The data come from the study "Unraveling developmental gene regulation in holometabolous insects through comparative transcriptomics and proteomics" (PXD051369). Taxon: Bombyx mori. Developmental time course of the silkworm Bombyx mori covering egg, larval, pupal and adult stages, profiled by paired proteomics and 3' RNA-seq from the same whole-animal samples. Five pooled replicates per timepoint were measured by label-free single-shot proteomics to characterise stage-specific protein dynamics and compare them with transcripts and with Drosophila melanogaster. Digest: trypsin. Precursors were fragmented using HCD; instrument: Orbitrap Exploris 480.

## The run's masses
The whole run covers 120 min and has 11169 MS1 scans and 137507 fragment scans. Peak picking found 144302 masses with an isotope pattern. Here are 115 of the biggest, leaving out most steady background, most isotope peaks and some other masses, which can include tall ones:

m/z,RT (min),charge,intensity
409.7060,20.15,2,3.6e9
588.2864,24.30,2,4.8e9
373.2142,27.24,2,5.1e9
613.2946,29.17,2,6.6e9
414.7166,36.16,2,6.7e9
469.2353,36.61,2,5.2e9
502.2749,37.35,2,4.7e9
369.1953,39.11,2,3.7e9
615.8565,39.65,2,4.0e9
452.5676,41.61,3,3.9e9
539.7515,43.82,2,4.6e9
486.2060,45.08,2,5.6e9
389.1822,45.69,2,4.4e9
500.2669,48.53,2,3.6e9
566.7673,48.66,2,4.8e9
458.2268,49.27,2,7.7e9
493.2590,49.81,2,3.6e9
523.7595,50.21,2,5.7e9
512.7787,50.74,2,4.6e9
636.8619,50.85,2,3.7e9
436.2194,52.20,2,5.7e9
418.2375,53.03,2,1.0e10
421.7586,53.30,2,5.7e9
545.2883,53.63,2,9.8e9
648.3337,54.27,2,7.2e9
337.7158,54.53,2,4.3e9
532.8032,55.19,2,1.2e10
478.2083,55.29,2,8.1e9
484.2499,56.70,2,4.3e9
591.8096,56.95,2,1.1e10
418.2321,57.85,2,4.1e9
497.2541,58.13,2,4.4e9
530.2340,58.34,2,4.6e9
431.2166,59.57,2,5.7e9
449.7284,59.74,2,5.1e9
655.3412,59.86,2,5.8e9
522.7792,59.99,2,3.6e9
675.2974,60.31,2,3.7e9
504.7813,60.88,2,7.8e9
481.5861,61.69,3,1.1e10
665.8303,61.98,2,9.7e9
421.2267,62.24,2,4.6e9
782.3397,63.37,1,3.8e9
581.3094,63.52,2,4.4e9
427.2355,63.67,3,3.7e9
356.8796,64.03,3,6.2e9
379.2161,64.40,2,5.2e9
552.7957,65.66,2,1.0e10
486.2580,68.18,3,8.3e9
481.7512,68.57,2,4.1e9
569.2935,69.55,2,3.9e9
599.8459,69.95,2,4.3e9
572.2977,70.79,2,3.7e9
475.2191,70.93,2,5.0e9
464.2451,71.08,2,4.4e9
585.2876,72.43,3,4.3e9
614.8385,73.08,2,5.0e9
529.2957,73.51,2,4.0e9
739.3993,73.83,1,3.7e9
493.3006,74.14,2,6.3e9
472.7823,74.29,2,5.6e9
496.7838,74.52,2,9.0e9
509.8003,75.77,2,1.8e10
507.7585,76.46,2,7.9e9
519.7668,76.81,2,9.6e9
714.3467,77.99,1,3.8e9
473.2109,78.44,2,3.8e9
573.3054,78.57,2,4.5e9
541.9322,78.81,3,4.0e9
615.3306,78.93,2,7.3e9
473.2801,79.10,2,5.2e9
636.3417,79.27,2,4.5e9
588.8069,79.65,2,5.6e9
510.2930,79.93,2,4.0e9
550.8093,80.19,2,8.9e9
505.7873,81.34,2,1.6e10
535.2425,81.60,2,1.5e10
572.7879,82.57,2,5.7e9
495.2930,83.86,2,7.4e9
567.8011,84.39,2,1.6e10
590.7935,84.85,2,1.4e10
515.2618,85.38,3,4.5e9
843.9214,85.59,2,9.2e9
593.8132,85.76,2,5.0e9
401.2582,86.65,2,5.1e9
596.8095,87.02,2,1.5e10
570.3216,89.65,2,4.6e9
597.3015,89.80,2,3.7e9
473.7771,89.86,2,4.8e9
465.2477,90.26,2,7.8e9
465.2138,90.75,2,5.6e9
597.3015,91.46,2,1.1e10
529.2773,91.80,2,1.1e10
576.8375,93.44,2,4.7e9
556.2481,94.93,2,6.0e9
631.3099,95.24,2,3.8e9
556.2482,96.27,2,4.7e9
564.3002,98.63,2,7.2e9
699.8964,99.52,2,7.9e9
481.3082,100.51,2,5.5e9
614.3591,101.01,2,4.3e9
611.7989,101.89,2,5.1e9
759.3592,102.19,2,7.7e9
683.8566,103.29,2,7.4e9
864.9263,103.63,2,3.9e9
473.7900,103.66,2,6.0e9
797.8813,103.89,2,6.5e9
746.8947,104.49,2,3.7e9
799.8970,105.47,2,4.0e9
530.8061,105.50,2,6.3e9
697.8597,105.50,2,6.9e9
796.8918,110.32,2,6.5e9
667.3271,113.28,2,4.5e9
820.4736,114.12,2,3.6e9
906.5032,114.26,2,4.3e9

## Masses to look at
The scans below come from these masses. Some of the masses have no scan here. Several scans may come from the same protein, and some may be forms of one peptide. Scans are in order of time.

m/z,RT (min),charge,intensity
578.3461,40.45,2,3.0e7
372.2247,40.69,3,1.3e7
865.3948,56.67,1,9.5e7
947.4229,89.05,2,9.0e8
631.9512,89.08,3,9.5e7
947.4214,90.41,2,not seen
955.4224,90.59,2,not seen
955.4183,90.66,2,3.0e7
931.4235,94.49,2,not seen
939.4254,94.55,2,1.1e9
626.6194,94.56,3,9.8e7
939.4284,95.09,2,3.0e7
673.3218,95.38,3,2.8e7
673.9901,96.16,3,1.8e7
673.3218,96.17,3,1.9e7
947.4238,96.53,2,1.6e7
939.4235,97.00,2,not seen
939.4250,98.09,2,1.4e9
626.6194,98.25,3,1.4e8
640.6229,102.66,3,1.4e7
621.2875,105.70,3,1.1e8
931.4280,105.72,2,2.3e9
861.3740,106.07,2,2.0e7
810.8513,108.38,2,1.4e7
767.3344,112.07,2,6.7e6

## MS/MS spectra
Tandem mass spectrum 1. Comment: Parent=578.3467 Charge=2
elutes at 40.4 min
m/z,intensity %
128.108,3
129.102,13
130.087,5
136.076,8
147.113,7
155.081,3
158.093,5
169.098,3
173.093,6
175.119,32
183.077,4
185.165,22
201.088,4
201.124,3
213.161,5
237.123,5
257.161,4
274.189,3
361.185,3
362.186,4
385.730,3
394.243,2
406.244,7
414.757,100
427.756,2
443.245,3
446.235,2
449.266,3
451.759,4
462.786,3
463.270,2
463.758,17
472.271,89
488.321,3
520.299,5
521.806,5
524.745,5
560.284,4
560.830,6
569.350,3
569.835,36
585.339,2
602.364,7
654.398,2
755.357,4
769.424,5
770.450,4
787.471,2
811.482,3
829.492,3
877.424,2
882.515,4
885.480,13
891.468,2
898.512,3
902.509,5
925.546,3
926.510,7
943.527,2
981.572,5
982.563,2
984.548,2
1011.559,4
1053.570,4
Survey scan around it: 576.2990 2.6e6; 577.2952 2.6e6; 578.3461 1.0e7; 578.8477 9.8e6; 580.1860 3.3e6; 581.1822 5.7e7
Call: unidentified

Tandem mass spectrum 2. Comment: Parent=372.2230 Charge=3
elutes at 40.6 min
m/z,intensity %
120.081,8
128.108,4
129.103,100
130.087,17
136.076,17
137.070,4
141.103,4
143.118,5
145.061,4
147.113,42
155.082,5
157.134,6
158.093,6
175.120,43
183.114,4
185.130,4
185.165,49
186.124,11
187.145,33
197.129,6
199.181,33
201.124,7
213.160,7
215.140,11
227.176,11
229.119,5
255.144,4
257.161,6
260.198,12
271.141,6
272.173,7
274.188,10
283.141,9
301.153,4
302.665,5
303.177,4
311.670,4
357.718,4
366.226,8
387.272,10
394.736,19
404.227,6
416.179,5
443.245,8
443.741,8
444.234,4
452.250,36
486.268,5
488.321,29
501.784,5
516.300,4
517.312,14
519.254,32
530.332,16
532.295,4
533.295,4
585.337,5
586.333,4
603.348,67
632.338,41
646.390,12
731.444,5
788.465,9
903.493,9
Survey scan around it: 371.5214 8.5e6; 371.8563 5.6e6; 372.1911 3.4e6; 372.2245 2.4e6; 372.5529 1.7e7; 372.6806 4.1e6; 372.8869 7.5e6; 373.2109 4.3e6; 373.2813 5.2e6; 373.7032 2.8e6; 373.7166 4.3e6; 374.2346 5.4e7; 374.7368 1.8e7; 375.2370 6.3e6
Call: LVNGKN(deam)TIVR - confident
Interpreted peaks:
175.120 → y1+
274.188 → y2+
387.272 → y3+
488.321 → y4+
603.348 → y5+
731.444 → y6+
366.226 → y6++
788.465 → y7+
394.736 → y7++
213.160 → b2+
158.093 → y1-NH3+
257.161 → y2-NH3+
585.337 → y5-H2O+
443.245 → y8-NH3++
185.165 → a2+
271.141 → int. VNG
301.153 → int. GKN(deam)

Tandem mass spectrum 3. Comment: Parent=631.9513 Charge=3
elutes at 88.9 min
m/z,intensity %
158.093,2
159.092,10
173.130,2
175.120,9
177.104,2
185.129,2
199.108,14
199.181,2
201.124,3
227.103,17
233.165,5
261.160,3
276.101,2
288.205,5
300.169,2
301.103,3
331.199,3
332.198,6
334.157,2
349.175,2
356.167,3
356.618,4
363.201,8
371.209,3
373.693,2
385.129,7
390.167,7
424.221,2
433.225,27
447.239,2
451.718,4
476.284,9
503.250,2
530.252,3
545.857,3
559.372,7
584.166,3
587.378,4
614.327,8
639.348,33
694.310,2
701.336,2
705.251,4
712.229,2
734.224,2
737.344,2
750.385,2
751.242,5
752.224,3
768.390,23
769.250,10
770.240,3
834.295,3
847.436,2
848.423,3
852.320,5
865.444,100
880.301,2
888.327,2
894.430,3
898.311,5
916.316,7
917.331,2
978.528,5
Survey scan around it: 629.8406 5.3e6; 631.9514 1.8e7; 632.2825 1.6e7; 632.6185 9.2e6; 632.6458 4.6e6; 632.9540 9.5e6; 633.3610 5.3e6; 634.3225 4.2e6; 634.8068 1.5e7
Call: SSM(ox)DM(ox)QGFIPEYLSTR - confident
Interpreted peaks:
175.120 → y1+
363.201 → y3+
476.284 → y4+
639.348 → y5+
768.390 → y6+
865.444 → y7+
433.225 → y7++
978.528 → y8+
584.166 → b5+
712.229 → b6+
769.250 → b7+
916.316 → b8+
158.093 → y1-NH3+
750.385 → y6-H2O+
847.436 → y7-H2O+
848.423 → y7-NH3+
424.221 → y7-H2O++
705.251 → b7-CH4SO+
751.242 → b7-H2O+
752.224 → b7-NH3+
852.320 → b8-CH4SO+
898.311 → b8-H2O+
888.327 → a8+
173.130 → int. LS-CO
199.108 → int. PE-CO
201.124 → int. LS
227.103 → int. PE
233.165 → int. FI-CO
261.160 → int. FI
276.101 → int. M(ox)Q
390.167 → int. PEY
503.250 → int. IPEY

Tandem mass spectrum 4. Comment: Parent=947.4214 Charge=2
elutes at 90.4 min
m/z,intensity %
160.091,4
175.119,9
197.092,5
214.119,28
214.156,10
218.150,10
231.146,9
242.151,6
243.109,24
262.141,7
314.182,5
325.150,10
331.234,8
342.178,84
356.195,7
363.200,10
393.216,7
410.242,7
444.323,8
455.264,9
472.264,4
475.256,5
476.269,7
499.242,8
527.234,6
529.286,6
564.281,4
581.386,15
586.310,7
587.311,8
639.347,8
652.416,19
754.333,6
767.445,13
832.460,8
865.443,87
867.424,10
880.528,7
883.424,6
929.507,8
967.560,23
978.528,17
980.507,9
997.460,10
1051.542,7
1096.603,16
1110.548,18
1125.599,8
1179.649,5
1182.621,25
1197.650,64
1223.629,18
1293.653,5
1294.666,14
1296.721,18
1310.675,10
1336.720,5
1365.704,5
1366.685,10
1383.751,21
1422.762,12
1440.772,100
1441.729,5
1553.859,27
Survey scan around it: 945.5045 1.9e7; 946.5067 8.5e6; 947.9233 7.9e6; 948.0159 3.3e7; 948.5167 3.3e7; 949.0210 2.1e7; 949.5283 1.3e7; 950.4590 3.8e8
The same neutral mass as scan 3, in a different charge state, but 2 min later. Recurring here: scan 3's y1+, y3+, y5+, y7+ and y8+.
Call: SSM(ox)DM(ox)QGFIPEYLSTR - confident
Interpreted peaks:
175.119 → y1+
363.200 → y3+
639.347 → y5+
865.443 → y7+
978.528 → y8+
1125.599 → y9+
1182.621 → y10+
1310.675 → y11+
1293.653 → y11-NH3+
Probably mixed in: VNQIGSVTESIDAHLLAK [z=2] - b2+ 214.119, y2+ 218.150, y3+ 331.234, b3+ 342.178, b4+ 455.264, y6+ 652.416, y7+ 767.445, y8+ 880.528, y9+ 967.560, y10+ 1096.603, y11+ 1197.650, y12+ 1296.721, y13+ 1383.751, y14+ 1440.772, y15+ 1553.859

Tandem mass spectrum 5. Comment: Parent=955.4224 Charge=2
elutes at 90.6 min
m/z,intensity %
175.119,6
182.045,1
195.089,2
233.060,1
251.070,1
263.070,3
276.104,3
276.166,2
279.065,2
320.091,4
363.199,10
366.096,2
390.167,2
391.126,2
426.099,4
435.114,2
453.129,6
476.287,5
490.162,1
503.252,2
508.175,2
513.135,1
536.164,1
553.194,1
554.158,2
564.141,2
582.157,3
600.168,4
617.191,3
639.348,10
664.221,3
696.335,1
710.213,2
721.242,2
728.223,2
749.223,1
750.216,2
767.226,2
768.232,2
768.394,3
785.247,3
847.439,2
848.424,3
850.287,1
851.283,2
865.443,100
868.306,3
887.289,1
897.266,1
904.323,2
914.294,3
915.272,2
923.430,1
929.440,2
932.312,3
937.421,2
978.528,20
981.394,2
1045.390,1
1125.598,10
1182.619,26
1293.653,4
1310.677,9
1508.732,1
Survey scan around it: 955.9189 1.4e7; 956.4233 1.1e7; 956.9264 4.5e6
Compared with scan 3, this peptide measures about 16.00 Da heavier. Shared peaks include scan 3's y1+, y3+, y4+, y5+, y6+, y7+ and y8+. Shifted by that mass: scan 3's b5+ to 600.168, b6+ to 728.223, b7+ to 785.247, b8+ to 932.312.
Call: SSM(diox)DM(ox)QGFIPEYLSTR - probable
Interpreted peaks:
175.119 → y1+
276.166 → y2+
363.199 → y3+
476.287 → y4+
639.348 → y5+
768.394 → y6+
865.443 → y7+
978.528 → y8+
1125.598 → y9+
1182.619 → y10+
1310.677 → y11+
453.129 → b4+
600.168 → b5+
728.223 → b6+
785.247 → b7+
932.312 → b8+
1045.390 → b9+
847.439 → y7-H2O+
848.424 → y7-NH3+
1293.653 → y11-NH3+
1508.732 → y13-CH4SO+
320.091 → b3-H2O+
536.164 → b5-CH4SO+
582.157 → b5-H2O+
664.221 → b6-CH4SO+
710.213 → b6-H2O+
981.394 → b9-CH4SO+
904.323 → a8+
233.060 → int. SM(diox)-H2O
251.070 → int. SM(diox)
263.070 → int. DM(ox)
276.104 → int. M(ox)Q
279.065 → int. M(diox)D
366.096 → int. SM(diox)D
390.167 → int. PEY
391.126 → int. DM(ox)Q
426.099 → int. M(diox)DM(ox)
503.252 → int. IPEY
513.135 → int. SM(diox)DM(ox)
554.158 → int. M(diox)DM(ox)Q

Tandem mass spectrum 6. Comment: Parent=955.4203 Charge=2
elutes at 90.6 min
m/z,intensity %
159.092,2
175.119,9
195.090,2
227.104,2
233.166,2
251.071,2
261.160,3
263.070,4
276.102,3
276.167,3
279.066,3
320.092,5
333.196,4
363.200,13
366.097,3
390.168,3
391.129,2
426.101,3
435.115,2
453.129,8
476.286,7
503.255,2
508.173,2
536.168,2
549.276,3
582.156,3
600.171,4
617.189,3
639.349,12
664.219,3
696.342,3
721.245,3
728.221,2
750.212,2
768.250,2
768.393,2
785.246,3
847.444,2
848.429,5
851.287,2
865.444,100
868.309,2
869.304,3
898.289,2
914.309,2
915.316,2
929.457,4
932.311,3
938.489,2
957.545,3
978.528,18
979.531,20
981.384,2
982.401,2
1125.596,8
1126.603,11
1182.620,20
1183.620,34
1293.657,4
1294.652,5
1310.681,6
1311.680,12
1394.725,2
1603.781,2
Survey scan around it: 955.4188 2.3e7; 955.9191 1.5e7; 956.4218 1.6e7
Same precursor as scan 5 and at about the same time. Recurring here: scan 5's y4+, y5+, y6+, y7+, y8+, y9+, y10+ and y11+.
Call: SSM(diox)DM(ox)QGFIPEYLSTR - probable
Interpreted peaks:
175.119 → y1+
276.167 → y2+
363.200 → y3+
476.286 → y4+
639.349 → y5+
768.393 → y6+
865.444 → y7+
978.528 → y8+
1125.596 → y9+
1182.620 → y10+
1310.681 → y11+
453.129 → b4+
600.171 → b5+
728.221 → b6+
785.246 → b7+
932.311 → b8+
1293.657 → y11-NH3+
320.092 → b3-H2O+
435.115 → b4-H2O+
536.168 → b5-CH4SO+
582.156 → b5-H2O+
721.245 → b7-CH4SO+
914.309 → b8-H2O+
227.104 → int. PE
233.166 → int. FI-CO
251.071 → int. SM(diox)
261.160 → int. FI
263.070 → int. DM(ox)
276.102 → int. M(ox)Q
279.066 → int. M(diox)D
366.097 → int. SM(diox)D
390.168 → int. PEY
391.129 → int. DM(ox)Q
426.101 → int. M(diox)DM(ox)
503.255 → int. IPEY
979.531 → y8+ M+1
1294.652 → y11-NH3+ M+1

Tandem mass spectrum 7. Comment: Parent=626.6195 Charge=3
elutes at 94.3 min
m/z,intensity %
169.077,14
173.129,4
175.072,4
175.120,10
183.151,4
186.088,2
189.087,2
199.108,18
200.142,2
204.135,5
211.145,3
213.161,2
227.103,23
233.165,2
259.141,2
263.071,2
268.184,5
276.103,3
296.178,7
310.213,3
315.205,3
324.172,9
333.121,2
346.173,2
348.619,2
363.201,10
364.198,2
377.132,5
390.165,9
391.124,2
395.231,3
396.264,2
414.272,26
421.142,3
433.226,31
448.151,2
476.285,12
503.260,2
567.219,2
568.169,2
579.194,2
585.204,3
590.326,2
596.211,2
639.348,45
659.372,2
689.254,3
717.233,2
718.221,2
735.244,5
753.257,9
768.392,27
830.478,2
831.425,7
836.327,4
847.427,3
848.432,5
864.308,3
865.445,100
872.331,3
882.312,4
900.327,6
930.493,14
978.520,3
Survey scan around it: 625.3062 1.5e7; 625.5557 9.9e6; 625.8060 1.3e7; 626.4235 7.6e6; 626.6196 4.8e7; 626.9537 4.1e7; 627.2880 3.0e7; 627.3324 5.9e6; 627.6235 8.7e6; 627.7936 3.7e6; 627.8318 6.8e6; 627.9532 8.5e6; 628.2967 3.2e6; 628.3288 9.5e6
Against scan 4, the neutral mass is about 15.99 Da lighter. The peaks in common include that scan's y1+, y3+, y5+ and y7+.
Call: SSMDM(ox)QGFIPEYLSTR - probable
Interpreted peaks:
175.120 → y1+
363.201 → y3+
476.285 → y4+
639.348 → y5+
768.392 → y6+
865.445 → y7+
433.226 → y7++
175.072 → b2+
421.142 → b4+
753.257 → b7+
900.327 → b8+
259.141 → y2-NH3+
346.173 → y3-NH3+
847.427 → y7-H2O+
689.254 → b7-CH4SO+
735.244 → b7-H2O+
836.327 → b8-CH4SO+
882.312 → b8-H2O+
872.331 → a8+
183.151 → int. IP-CO
186.088 → int. QG
189.087 → int. ST
199.108 → int. PE-CO
211.145 → int. IP
227.103 → int. PE
263.071 → int. DM(ox)
276.103 → int. M(ox)Q
333.121 → int. M(ox)QG
390.165 → int. PEY
448.151 → int. DM(ox)QG

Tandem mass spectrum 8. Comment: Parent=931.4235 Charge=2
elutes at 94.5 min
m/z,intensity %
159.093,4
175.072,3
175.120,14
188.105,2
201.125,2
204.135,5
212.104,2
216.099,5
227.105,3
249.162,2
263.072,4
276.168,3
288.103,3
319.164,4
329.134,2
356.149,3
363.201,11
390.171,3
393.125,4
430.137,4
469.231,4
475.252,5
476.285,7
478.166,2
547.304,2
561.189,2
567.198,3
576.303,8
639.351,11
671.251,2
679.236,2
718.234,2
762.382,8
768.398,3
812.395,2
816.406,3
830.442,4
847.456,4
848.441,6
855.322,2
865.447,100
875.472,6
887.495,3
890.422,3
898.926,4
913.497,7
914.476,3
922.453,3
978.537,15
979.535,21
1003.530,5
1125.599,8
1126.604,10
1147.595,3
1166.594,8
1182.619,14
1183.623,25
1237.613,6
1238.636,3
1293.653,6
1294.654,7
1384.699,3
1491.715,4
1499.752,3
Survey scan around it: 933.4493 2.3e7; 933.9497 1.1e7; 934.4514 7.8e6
Against scan 7, this peptide measures about 16.00 Da lighter. Recurring here: that scan's b2+, y1+, y3+, y4+, y5+, y6+ and y7+.
Call: SSMDMQGFIPEYLSTR - confident
Interpreted peaks:
175.120 → y1+
276.168 → y2+
363.201 → y3+
476.285 → y4+
639.351 → y5+
768.398 → y6+
865.447 → y7+
978.537 → y8+
1125.599 → y9+
1182.619 → y10+
175.072 → b2+
1293.653 → y11-NH3+
288.103 → b3-H2O+
201.125 → int. LS
227.105 → int. PE
390.171 → int. PEY
1126.604 → y9+ M+1
1294.654 → y11-NH3+ M+1

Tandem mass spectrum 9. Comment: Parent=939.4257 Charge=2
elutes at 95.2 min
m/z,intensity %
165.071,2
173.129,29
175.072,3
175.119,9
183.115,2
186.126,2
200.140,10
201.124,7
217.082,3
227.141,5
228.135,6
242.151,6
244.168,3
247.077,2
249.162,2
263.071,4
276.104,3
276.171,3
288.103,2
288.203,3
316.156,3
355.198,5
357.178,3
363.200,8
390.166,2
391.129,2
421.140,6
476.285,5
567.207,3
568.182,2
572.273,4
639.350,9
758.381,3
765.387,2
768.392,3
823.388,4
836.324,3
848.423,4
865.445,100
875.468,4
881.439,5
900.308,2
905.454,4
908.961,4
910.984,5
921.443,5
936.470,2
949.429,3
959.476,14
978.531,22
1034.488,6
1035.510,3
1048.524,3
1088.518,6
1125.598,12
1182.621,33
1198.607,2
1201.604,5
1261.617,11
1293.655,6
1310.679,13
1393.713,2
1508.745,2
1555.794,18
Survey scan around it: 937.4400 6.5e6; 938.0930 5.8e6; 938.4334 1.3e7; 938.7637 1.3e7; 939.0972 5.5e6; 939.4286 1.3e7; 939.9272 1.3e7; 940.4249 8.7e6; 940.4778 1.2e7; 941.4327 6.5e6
The same neutral mass as scan 7, in a different charge state. Recurring here: scan 7's b2+, b4+, y1+, y3+, y4+, y5+, y6+ and y7+.
Call: SSMDM(ox)QGFIPEYLSTR - confident
Interpreted peaks:
175.119 → y1+
276.171 → y2+
363.200 → y3+
476.285 → y4+
639.350 → y5+
768.392 → y6+
865.445 → y7+
978.531 → y8+
1125.598 → y9+
1182.621 → y10+
1310.679 → y11+
175.072 → b2+
421.140 → b4+
568.182 → b5+
848.423 → y7-NH3+
1293.655 → y11-NH3+
1393.713 → y12-CH4SO+
1508.745 → y13-CH4SO+
288.103 → b3-H2O+
836.324 → b8-CH4SO+
173.129 → int. LS-CO
183.115 → int. LS-H2O
201.124 → int. LS
247.077 → int. MD
263.071 → int. DM(ox)
276.104 → int. M(ox)Q
390.166 → int. PEY
391.129 → int. DM(ox)Q

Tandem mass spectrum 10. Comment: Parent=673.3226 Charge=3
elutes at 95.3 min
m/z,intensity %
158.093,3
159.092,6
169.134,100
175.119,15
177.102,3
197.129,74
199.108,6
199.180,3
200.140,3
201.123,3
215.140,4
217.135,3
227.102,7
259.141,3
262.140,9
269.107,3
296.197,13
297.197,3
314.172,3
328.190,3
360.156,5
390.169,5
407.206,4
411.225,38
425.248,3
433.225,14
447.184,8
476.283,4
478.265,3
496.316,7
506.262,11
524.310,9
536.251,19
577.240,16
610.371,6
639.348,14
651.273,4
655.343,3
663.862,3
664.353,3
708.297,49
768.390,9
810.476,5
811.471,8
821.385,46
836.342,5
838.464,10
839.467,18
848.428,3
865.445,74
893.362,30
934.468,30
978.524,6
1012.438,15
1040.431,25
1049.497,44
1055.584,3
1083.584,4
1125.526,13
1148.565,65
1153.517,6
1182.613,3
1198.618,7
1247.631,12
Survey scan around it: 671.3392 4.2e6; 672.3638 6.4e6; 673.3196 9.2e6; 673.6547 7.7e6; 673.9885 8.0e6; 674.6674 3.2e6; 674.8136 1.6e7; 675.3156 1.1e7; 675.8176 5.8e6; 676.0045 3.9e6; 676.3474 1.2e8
Compared with scan 8, this peptide measures about 156.11 Da heavier. Shared peaks include that scan's y1+, y4+, y5+, y6+, y7+, y8+ and y10+.
Call: RSSMDMQGFIPEYLSTR - confident
Interpreted peaks:
175.119 → y1+
476.283 → y4+
639.348 → y5+
768.390 → y6+
865.445 → y7+
433.225 → y7++
978.524 → y8+
1182.613 → y10+
577.240 → b5+
836.342 → b7+
893.362 → b8+
447.184 → b8++
1040.431 → b9+
1153.517 → b10+
158.093 → y1-NH3+
259.141 → y2-NH3+
1012.438 → a9+
1125.526 → a10+
390.169 → int. PEY

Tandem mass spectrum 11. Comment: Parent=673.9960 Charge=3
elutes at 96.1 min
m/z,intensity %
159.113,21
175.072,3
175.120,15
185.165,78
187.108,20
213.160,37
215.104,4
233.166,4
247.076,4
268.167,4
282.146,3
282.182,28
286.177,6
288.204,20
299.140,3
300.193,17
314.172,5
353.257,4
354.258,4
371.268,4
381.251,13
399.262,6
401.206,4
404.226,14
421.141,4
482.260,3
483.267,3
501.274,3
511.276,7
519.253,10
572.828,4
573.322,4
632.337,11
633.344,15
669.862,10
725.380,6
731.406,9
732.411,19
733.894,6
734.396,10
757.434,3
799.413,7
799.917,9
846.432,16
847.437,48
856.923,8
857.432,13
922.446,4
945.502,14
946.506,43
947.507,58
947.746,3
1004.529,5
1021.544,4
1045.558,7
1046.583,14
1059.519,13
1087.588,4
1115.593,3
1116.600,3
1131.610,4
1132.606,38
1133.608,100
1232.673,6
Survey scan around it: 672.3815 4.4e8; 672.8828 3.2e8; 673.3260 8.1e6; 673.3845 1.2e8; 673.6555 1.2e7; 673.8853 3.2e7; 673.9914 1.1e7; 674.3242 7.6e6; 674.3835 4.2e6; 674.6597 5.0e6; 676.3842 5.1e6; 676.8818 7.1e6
Call: SSMDMQGFIPEYLSTRR at M+2 - probable
Interpreted peaks:
175.120 → y1+
1021.544 → y8+
511.276 → y8++
669.862 → y11++
733.894 → y12++
799.413 → y13++
856.923 → y14++
922.446 → y15++
175.072 → b2+
421.141 → b4+
725.380 → y12-NH3++
734.396 → y12++ M+1
799.917 → y13++ M+1
857.432 → y14++ M+1

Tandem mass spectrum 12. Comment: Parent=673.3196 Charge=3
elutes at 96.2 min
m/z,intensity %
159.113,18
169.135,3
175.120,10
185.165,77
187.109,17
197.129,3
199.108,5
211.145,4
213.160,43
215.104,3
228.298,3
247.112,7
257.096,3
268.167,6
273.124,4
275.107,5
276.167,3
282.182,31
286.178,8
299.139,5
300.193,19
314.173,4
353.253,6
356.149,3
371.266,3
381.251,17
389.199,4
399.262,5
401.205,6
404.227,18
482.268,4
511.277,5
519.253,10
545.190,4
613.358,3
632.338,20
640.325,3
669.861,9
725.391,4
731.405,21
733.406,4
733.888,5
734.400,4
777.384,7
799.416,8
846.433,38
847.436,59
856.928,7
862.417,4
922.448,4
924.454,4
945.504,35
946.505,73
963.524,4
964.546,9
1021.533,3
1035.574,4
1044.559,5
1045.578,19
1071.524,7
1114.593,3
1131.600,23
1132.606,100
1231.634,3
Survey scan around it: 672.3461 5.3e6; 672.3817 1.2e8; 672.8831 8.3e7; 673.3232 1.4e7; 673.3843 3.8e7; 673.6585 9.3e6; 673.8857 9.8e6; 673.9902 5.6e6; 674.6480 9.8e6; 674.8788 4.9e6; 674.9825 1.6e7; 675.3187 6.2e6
Call: SSMDMQGFIPEYLSTRR - probable
Interpreted peaks:
175.120 → y1+
1021.533 → y8+
511.277 → y8++
669.861 → y11++
733.888 → y12++
799.416 → y13++
856.928 → y14++
922.448 → y15++
632.338 → y10-H2O++
725.391 → y12-NH3++
Probably mixed in: LVSVVDVIDQTR [z=2] - b2+ 213.160, y2+ 276.167, b3+ 300.193, b4+ 399.262, y3+ 404.227, y4+ 519.253, b6+ 613.358, y6+ 731.405, y7+ 846.433, y8+ 945.504, y10+ 1131.600

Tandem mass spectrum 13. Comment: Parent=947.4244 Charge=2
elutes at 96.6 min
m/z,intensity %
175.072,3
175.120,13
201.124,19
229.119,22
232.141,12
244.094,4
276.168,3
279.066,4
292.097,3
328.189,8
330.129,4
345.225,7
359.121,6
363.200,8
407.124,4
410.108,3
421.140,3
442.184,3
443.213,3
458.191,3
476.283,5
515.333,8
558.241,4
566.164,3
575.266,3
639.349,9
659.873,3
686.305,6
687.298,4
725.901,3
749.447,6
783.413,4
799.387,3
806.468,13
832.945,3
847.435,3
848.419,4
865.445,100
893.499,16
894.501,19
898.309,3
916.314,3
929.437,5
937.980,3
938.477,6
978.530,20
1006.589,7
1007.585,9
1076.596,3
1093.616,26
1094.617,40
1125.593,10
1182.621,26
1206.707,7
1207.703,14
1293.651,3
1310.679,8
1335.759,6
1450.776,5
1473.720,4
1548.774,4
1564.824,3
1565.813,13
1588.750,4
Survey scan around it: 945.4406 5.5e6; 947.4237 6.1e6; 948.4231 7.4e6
Same neutral mass as scan 3, in a different charge state, but 8 min later. The peaks in common include that scan's b8+, y1+, y3+, y4+, y5+, y7+ and y8+.
Call: SSM(ox)DM(ox)QGFIPEYLSTR - confident
Interpreted peaks:
175.120 → y1+
276.168 → y2+
363.200 → y3+
476.283 → y4+
639.349 → y5+
865.445 → y7+
978.530 → y8+
1125.593 → y9+
1182.621 → y10+
1310.679 → y11+
175.072 → b2+
916.314 → b8+
847.435 → y7-H2O+
848.419 → y7-NH3+
1293.651 → y11-NH3+
566.164 → b5-H2O+
898.309 → b8-H2O+
410.108 → int. M(ox)DM(ox)

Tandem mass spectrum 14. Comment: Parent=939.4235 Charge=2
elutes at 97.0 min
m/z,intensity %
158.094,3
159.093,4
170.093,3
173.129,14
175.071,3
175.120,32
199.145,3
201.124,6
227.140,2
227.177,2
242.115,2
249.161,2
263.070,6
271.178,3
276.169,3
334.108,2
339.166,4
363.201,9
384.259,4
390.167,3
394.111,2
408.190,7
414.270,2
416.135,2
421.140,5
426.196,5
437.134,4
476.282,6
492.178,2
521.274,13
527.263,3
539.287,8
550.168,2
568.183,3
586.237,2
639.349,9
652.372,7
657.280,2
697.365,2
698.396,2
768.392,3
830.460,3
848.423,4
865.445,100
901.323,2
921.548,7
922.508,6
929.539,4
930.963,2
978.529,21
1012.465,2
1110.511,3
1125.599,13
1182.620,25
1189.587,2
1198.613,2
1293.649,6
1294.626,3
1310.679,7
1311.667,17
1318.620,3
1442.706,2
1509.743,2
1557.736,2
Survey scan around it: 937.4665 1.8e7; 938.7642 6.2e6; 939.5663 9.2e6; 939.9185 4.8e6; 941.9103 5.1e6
Same neutral mass as scan 7, in a different charge state, but 3 min later. The peaks in common include scan 7's b2+, b4+, y1+, y3+, y4+, y5+, y6+ and y7+.
Call: SSMDM(ox)QGFIPEYLSTR - likely or SSM(ox)DMQGFIPEYLSTR - unlikely
Interpreted peaks (top candidate):
175.120 → y1+
276.169 → y2+
363.201 → y3+
476.282 → y4+
639.349 → y5+
768.392 → y6+
865.445 → y7+
978.529 → y8+
1125.599 → y9+
1182.620 → y10+
1310.679 → y11+
175.071 → b2+
421.140 → b4+
158.094 → y1-NH3+
848.423 → y7-NH3+
1293.649 → y11-NH3+
550.168 → b5-H2O+
173.129 → int. LS-CO
201.124 → int. LS
263.070 → int. DM(ox)
334.108 → int. SMD
390.167 → int. PEY
394.111 → int. MDM(ox)

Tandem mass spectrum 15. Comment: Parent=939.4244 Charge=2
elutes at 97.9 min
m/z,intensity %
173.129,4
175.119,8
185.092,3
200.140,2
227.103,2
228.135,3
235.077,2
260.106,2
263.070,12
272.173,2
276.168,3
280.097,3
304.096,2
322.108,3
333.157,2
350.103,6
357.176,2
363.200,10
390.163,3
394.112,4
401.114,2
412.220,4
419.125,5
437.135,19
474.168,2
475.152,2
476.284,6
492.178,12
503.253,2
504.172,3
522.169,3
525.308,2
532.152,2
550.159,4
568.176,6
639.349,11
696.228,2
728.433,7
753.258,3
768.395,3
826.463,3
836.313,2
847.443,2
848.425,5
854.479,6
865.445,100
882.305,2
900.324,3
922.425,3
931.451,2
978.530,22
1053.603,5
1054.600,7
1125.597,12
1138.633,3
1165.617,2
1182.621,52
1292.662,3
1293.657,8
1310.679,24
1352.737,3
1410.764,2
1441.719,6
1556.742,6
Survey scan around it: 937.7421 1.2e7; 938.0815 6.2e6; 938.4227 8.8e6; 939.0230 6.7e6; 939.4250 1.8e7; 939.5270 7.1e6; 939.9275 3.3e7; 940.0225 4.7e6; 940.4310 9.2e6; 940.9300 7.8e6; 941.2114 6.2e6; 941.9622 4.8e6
Same neutral mass as scan 7, in a different charge state, but 4 min later. A modification may sit on another residue here, which would move the fragments between the two sites. Recurring here: that scan's b7+, b8+, y1+, y3+, y4+, y5+, y6+ and y7+.
Call: SSM(ox)DMQGFIPEYLSTR - confident
Interpreted peaks:
175.119 → y1+
276.168 → y2+
363.200 → y3+
476.284 → y4+
639.349 → y5+
768.395 → y6+
865.445 → y7+
978.530 → y8+
1125.597 → y9+
1182.621 → y10+
1310.679 → y11+
1441.719 → y12+
1556.742 → y13+
322.108 → b3+
437.135 → b4+
568.176 → b5+
753.258 → b7+
900.324 → b8+
848.425 → y7-NH3+
1292.662 → y11-H2O+
1293.657 → y11-NH3+
304.096 → b3-H2O+
419.125 → b4-H2O+
227.103 → int. PE
235.077 → int. SM(ox)
260.106 → int. MQ
263.070 → int. M(ox)D
333.157 → int. QGF
350.103 → int. SM(ox)D
394.112 → int. M(ox)DM
503.253 → int. IPEY
522.169 → int. M(ox)DMQ

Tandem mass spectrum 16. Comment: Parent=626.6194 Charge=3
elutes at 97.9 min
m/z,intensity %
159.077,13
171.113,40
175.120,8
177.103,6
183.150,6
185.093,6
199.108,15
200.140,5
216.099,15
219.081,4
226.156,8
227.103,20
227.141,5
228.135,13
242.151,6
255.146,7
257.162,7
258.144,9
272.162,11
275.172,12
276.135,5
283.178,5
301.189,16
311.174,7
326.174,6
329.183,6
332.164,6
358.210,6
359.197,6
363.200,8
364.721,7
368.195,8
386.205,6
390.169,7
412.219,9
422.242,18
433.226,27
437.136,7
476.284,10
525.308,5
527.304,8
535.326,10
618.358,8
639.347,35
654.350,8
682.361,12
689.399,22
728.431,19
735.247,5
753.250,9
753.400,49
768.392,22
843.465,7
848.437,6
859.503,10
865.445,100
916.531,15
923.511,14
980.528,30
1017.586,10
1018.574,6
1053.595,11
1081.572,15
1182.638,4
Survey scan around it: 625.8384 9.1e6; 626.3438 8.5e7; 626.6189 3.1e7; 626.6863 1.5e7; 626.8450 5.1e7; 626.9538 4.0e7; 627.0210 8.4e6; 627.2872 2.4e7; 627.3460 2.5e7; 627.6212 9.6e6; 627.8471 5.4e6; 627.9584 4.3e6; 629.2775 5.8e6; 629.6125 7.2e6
The same precursor as scan 7, but 4 min later. A modification may sit on another residue here, which would move the fragments between the two sites. Shared peaks include scan 7's y1+, y3+, y4+, y5+, y6+, y7+ and y7++.
Call: SSM(ox)DMQGFIPEYLSTR - probable or SSMDM(ox)QGFIPEYLSTR - unlikely
Interpreted peaks (top candidate):
175.120 → y1+
363.200 → y3+
476.284 → y4+
639.347 → y5+
768.392 → y6+
865.445 → y7+
433.226 → y7++
437.136 → b4+
311.174 → y5-H2O++
735.247 → b7-H2O+
390.169 → int. PEY
Probably mixed in: GLTGGIAM(ox)LFQK [z=2] - b2+ 171.113, b3+ 272.162, y2+ 275.172, b4+ 329.183, b5+ 386.205, y3+ 422.242, y4+ 535.326, y5+ 682.361, y6+ 753.400, y8+ 923.511, y9+ 980.528, y10+ 1081.572

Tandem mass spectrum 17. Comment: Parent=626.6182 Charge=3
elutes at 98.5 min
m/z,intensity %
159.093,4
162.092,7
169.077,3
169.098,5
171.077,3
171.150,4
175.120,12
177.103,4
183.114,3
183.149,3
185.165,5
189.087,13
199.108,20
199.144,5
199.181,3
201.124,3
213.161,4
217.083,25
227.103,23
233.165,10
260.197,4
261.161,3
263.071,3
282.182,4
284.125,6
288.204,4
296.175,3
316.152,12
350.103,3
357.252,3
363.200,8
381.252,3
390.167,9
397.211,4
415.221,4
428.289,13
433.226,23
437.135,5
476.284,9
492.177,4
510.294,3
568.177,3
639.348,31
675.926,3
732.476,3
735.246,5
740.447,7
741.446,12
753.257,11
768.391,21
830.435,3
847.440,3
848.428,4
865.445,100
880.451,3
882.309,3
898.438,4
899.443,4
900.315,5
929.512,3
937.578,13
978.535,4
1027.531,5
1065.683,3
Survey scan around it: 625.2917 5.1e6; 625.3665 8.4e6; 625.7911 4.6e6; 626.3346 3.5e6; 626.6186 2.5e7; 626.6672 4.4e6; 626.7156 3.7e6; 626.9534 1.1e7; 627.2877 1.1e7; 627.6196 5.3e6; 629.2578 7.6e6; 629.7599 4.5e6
Same neutral mass as scan 15, at another charge. Shared peaks include that scan's b7+, y1+, y3+, y4+, y5+, y6+, y7+ and y8+.
Call: SSM(ox)DMQGFIPEYLSTR - probable or SSMDM(ox)QGFIPEYLSTR - unlikely
Interpreted peaks (top candidate):
175.120 → y1+
363.200 → y3+
476.284 → y4+
639.348 → y5+
768.391 → y6+
865.445 → y7+
433.226 → y7++
978.535 → y8+
437.135 → b4+
568.177 → b5+
753.257 → b7+
847.440 → y7-H2O+
735.246 → b7-H2O+
882.309 → b8-H2O+
171.077 → int. ST-H2O
183.114 → int. LS-H2O
189.087 → int. ST
199.108 → int. PE-CO
201.124 → int. LS
227.103 → int. PE
233.165 → int. FI-CO
261.161 → int. FI
263.071 → int. M(ox)D
350.103 → int. SM(ox)D
390.167 → int. PEY
Probably mixed in: SEVVIVSVKPDVVVPALK [z=3] - b2+ 217.083, y2+ 260.197, b3+ 316.152, b4+ 415.221, y4+ 428.289, y9+ 937.578

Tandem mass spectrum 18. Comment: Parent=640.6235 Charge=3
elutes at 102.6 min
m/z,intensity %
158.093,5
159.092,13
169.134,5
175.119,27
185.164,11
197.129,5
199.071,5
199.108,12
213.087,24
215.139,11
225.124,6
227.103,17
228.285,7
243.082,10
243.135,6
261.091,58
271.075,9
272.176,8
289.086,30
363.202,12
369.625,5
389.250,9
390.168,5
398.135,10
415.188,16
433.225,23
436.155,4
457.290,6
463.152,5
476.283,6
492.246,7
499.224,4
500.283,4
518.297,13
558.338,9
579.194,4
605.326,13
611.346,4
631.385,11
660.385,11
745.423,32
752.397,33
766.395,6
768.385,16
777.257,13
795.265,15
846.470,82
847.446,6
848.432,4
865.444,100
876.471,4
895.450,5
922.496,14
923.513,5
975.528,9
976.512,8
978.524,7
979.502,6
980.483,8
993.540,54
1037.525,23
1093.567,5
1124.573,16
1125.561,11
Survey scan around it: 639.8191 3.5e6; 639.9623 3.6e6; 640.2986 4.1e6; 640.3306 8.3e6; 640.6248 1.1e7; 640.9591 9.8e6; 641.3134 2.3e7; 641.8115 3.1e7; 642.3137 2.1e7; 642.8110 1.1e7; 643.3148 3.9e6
Against scan 13, the neutral mass is about 26.01 Da heavier. Shared peaks include scan 13's y1+, y3+, y4+, y7+ and y8+.
Call: (ac)-SSMDM(ox)QGFIPEYLSTR - likely or (ac)-SSM(ox)DMQGFIPEYLSTR - unlikely
Interpreted peaks (top candidate):
175.119 → y1+
363.202 → y3+
476.283 → y4+
768.385 → y6+
865.444 → y7+
433.225 → y7++
978.524 → y8+
463.152 → b4+
795.265 → b7+
158.093 → y1-NH3+
199.071 → b2-H2O+
777.257 → b7-H2O+
390.168 → int. PEY

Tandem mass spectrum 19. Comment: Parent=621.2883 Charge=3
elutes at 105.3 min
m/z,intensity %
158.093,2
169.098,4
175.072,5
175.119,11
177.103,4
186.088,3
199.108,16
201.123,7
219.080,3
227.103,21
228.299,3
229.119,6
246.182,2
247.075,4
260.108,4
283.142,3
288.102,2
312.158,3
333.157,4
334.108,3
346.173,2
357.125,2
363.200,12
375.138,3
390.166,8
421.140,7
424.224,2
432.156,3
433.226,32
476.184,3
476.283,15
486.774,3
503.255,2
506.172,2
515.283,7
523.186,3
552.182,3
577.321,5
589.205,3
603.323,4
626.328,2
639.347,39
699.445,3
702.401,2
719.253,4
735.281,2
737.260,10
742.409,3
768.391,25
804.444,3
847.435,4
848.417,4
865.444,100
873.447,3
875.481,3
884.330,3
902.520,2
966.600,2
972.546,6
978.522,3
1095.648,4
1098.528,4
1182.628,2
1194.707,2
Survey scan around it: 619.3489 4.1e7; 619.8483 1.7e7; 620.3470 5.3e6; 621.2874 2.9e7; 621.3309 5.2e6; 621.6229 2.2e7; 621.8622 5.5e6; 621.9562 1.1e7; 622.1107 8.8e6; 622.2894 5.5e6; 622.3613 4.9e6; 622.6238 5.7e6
The same neutral mass as scan 8, in a different charge state, but 11 min later. Shared peaks include that scan's y1+, y3+, y4+, y5+, y6+, y7+, y8+ and y10+.
Call: SSMDMQGFIPEYLSTR - confident
Interpreted peaks:
175.119 → y1+
363.200 → y3+
476.283 → y4+
639.347 → y5+
768.391 → y6+
865.444 → y7+
433.226 → y7++
978.522 → y8+
1182.628 → y10+
175.072 → b2+
421.140 → b4+
552.182 → b5+
737.260 → b7+
884.330 → b8+
158.093 → y1-NH3+
346.173 → y3-NH3+
847.435 → y7-H2O+
848.417 → y7-NH3+
424.224 → y7-H2O++
288.102 → b3-H2O+
719.253 → b7-H2O+
186.088 → int. QG
199.108 → int. PE-CO
201.123 → int. LS
219.080 → int. SM
227.103 → int. PE
247.075 → int. MD
260.108 → int. MQ
333.157 → int. QGF
334.108 → int. SMD
390.166 → int. PEY
432.156 → int. DMQG
503.255 → int. IPEY
506.172 → int. MDMQ
Probably mixed in: VETGVLKPGTIVVFAPANITTEVK [z=4] - b2+ 229.119, y2+ 246.182, y5+ 577.321, y7+ 804.444, y8+ 875.481, b11+ 1095.648, b12+ 1194.707

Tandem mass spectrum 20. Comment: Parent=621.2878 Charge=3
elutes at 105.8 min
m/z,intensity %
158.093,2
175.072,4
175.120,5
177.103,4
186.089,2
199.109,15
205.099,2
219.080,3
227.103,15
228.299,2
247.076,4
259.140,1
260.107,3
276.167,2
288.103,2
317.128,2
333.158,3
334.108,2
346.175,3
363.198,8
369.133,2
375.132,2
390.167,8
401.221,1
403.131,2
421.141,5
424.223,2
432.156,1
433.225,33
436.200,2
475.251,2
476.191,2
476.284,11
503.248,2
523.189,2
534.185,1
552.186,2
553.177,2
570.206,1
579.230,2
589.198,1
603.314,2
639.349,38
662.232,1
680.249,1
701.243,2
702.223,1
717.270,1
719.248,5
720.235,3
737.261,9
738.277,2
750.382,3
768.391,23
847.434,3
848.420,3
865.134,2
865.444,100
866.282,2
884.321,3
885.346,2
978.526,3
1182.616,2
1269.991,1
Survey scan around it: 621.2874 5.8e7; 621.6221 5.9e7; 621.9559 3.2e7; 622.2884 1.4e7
The same precursor as scan 19. The peaks in common include that scan's y3+, y4+, y5+, y6+, y7+, y7++, y8+ and y10+.
Call: SSMDMQGFIPEYLSTR - confident
Interpreted peaks:
175.120 → y1+
276.167 → y2+
363.198 → y3+
476.284 → y4+
639.349 → y5+
768.391 → y6+
865.444 → y7+
433.225 → y7++
978.526 → y8+
1182.616 → y10+
175.072 → b2+
421.141 → b4+
552.186 → b5+
737.261 → b7+
884.321 → b8+
158.093 → y1-NH3+
259.140 → y2-NH3+
346.175 → y3-NH3+
750.382 → y6-H2O+
847.434 → y7-H2O+
848.420 → y7-NH3+
424.223 → y7-H2O++
288.103 → b3-H2O+
403.131 → b4-H2O+
662.232 → b6-H2O+
719.248 → b7-H2O+
720.235 → b7-NH3+
177.103 → int. GF-CO
186.089 → int. QG
199.109 → int. PE-CO
205.099 → int. GF
219.080 → int. SM
227.103 → int. PE
247.076 → int. MD
260.107 → int. MQ
317.128 → int. MQG
333.158 → int. QGF
334.108 → int. SMD
375.132 → int. DMQ
390.167 → int. PEY
432.156 → int. DMQG
503.248 → int. IPEY

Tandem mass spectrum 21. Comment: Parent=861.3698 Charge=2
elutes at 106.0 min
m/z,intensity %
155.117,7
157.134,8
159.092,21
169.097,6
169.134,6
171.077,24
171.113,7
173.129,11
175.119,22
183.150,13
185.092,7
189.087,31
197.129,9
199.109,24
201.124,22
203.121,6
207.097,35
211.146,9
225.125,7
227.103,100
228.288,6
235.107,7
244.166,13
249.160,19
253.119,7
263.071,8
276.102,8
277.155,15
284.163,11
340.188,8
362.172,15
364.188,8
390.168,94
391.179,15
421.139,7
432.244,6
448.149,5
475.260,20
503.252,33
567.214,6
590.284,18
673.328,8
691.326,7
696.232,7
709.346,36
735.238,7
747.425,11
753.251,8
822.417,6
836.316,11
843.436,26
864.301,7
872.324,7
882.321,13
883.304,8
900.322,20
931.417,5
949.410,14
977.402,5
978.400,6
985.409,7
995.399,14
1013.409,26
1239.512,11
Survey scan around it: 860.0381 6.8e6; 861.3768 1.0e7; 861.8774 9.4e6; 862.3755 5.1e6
Against scan 17, this peptide measures about 156.11 Da lighter. Recurring here: that scan's b7+. Moved by the same mass: that scan's y3+ to 207.097 (y2+ here), y7+ to 709.346 (y6+ here), y8+ to 822.417 (y7+ here).
Call: SSMDM(ox)QGFIPEYLST - probable
Interpreted peaks:
207.097 → y2+
709.346 → y6+
822.417 → y7+
421.139 → b4+
696.232 → b6+
753.251 → b7+
900.322 → b8+
1013.409 → b9+
1239.512 → b11+
189.087 → y2-H2O+
691.326 → y6-H2O+
735.238 → b7-H2O+
882.321 → b8-H2O+
883.304 → b8-NH3+
949.410 → b9-CH4SO+
995.399 → b9-H2O+
872.324 → a8+
985.409 → a9+
340.188 → int. IPE
364.188 → int. YLS
390.168 → int. PEY
448.149 → int. DM(ox)QG
503.252 → int. IPEY
590.284 → int. PEYLS

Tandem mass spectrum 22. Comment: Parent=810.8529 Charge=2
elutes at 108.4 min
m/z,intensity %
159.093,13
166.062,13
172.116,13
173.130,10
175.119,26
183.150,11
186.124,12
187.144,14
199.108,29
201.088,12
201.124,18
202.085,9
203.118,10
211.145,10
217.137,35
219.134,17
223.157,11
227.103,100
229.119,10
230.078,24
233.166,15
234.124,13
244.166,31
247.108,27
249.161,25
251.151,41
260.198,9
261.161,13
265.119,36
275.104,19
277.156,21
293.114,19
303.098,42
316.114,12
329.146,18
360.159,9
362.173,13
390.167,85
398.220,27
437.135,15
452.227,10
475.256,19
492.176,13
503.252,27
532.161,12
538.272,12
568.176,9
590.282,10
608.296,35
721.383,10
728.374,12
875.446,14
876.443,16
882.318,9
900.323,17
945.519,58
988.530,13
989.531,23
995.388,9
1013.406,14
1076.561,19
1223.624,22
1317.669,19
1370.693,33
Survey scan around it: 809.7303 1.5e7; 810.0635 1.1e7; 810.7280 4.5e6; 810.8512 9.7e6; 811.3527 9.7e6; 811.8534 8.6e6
Compared with scan 21, this peptide measures about 101.03 Da lighter. Shared peaks include scan 21's b8+ and b9+. Shifted by that mass: that scan's y7+ to 721.383 (y6+ here).
Call: SSM(ox)DMQGFIPEYLS - probable
Interpreted peaks:
219.134 → y2+
608.296 → y5+
721.383 → y6+
437.135 → b4+
568.176 → b5+
900.323 → b8+
1013.406 → b9+
201.124 → y2-H2O+
590.282 → y5-H2O+
882.318 → b8-H2O+
995.388 → b9-H2O+

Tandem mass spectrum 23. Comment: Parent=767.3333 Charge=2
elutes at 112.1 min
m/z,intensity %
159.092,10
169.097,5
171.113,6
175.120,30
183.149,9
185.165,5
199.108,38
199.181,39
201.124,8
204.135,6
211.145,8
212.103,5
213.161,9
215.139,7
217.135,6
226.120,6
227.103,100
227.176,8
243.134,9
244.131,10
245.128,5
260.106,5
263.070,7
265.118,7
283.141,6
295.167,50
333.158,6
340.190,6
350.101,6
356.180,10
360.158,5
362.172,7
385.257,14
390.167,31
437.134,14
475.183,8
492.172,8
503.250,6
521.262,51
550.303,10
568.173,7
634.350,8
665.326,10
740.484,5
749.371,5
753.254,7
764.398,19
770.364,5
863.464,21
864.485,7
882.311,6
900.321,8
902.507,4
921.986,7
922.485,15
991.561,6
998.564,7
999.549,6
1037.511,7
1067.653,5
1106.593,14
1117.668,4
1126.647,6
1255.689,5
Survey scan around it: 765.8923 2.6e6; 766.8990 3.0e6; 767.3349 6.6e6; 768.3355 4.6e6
Relative to scan 22, the neutral mass is about 87.04 Da lighter. The peaks in common include that scan's b4+, b5+ and b8+. Moved by the same mass: that scan's y5+ to 521.262 (y4+ here), y6+ to 634.350 (y5+ here).
Call: SSM(ox)DMQGFIPEYL - probable
Interpreted peaks:
295.167 → y2+
521.262 → y4+
634.350 → y5+
437.134 → b4+
568.173 → b5+
753.254 → b7+
900.321 → b8+
503.250 → y4-H2O+
882.311 → b8-H2O+
333.158 → int. QGF
350.101 → int. SM(ox)D
390.167 → int. PEY

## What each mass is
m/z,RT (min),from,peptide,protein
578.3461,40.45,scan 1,no label,-
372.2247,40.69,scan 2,LVNGKN(deam)TIVR,SP1
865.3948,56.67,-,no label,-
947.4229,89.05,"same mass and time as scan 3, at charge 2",SSM(ox)DM(ox)QGFIPEYLSTR,SP1
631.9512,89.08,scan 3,SSM(ox)DM(ox)QGFIPEYLSTR,SP1
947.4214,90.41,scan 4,SSM(ox)DM(ox)QGFIPEYLSTR,SP1
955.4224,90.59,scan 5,SSM(diox)DM(ox)QGFIPEYLSTR,SP1
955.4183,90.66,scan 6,SSM(diox)DM(ox)QGFIPEYLSTR,SP1
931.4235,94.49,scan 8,SSMDMQGFIPEYLSTR,SP1
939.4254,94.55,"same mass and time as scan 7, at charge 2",SSMDM(ox)QGFIPEYLSTR,SP1
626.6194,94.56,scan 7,SSMDM(ox)QGFIPEYLSTR,SP1
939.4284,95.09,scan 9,SSMDM(ox)QGFIPEYLSTR,SP1
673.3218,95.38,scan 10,RSSMDMQGFIPEYLSTR,SP1
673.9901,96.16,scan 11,SSMDMQGFIPEYLSTRR at M+2,SP1
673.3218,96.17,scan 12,SSMDMQGFIPEYLSTRR,SP1
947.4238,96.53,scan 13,SSM(ox)DM(ox)QGFIPEYLSTR,SP1
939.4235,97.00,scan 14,SSMDM(ox)QGFIPEYLSTR (site uncertain),SP1
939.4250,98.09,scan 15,SSM(ox)DMQGFIPEYLSTR,SP1
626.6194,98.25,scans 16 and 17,SSM(ox)DMQGFIPEYLSTR (site uncertain),SP1
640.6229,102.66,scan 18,(ac)-SSMDM(ox)QGFIPEYLSTR (site uncertain),SP1
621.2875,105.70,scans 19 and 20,SSMDMQGFIPEYLSTR,SP1
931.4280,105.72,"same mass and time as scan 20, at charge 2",SSMDMQGFIPEYLSTR,SP1
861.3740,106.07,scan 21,SSMDM(ox)QGFIPEYLST,SP1
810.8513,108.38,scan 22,SSM(ox)DMQGFIPEYLS,SP1
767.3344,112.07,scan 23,SSM(ox)DMQGFIPEYL,SP1

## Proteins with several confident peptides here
- Scans 2, 3, 4, 5, 6, 7, 8, 9, 10, 11, 12, 13, 14, 15, 16, 17, 18, 19, 20, 21, 22 and 23: 7 peptides of Sex-specific storage-protein 1 (SP1, P09179). These scans cover residues 563-589 of its 747 residues.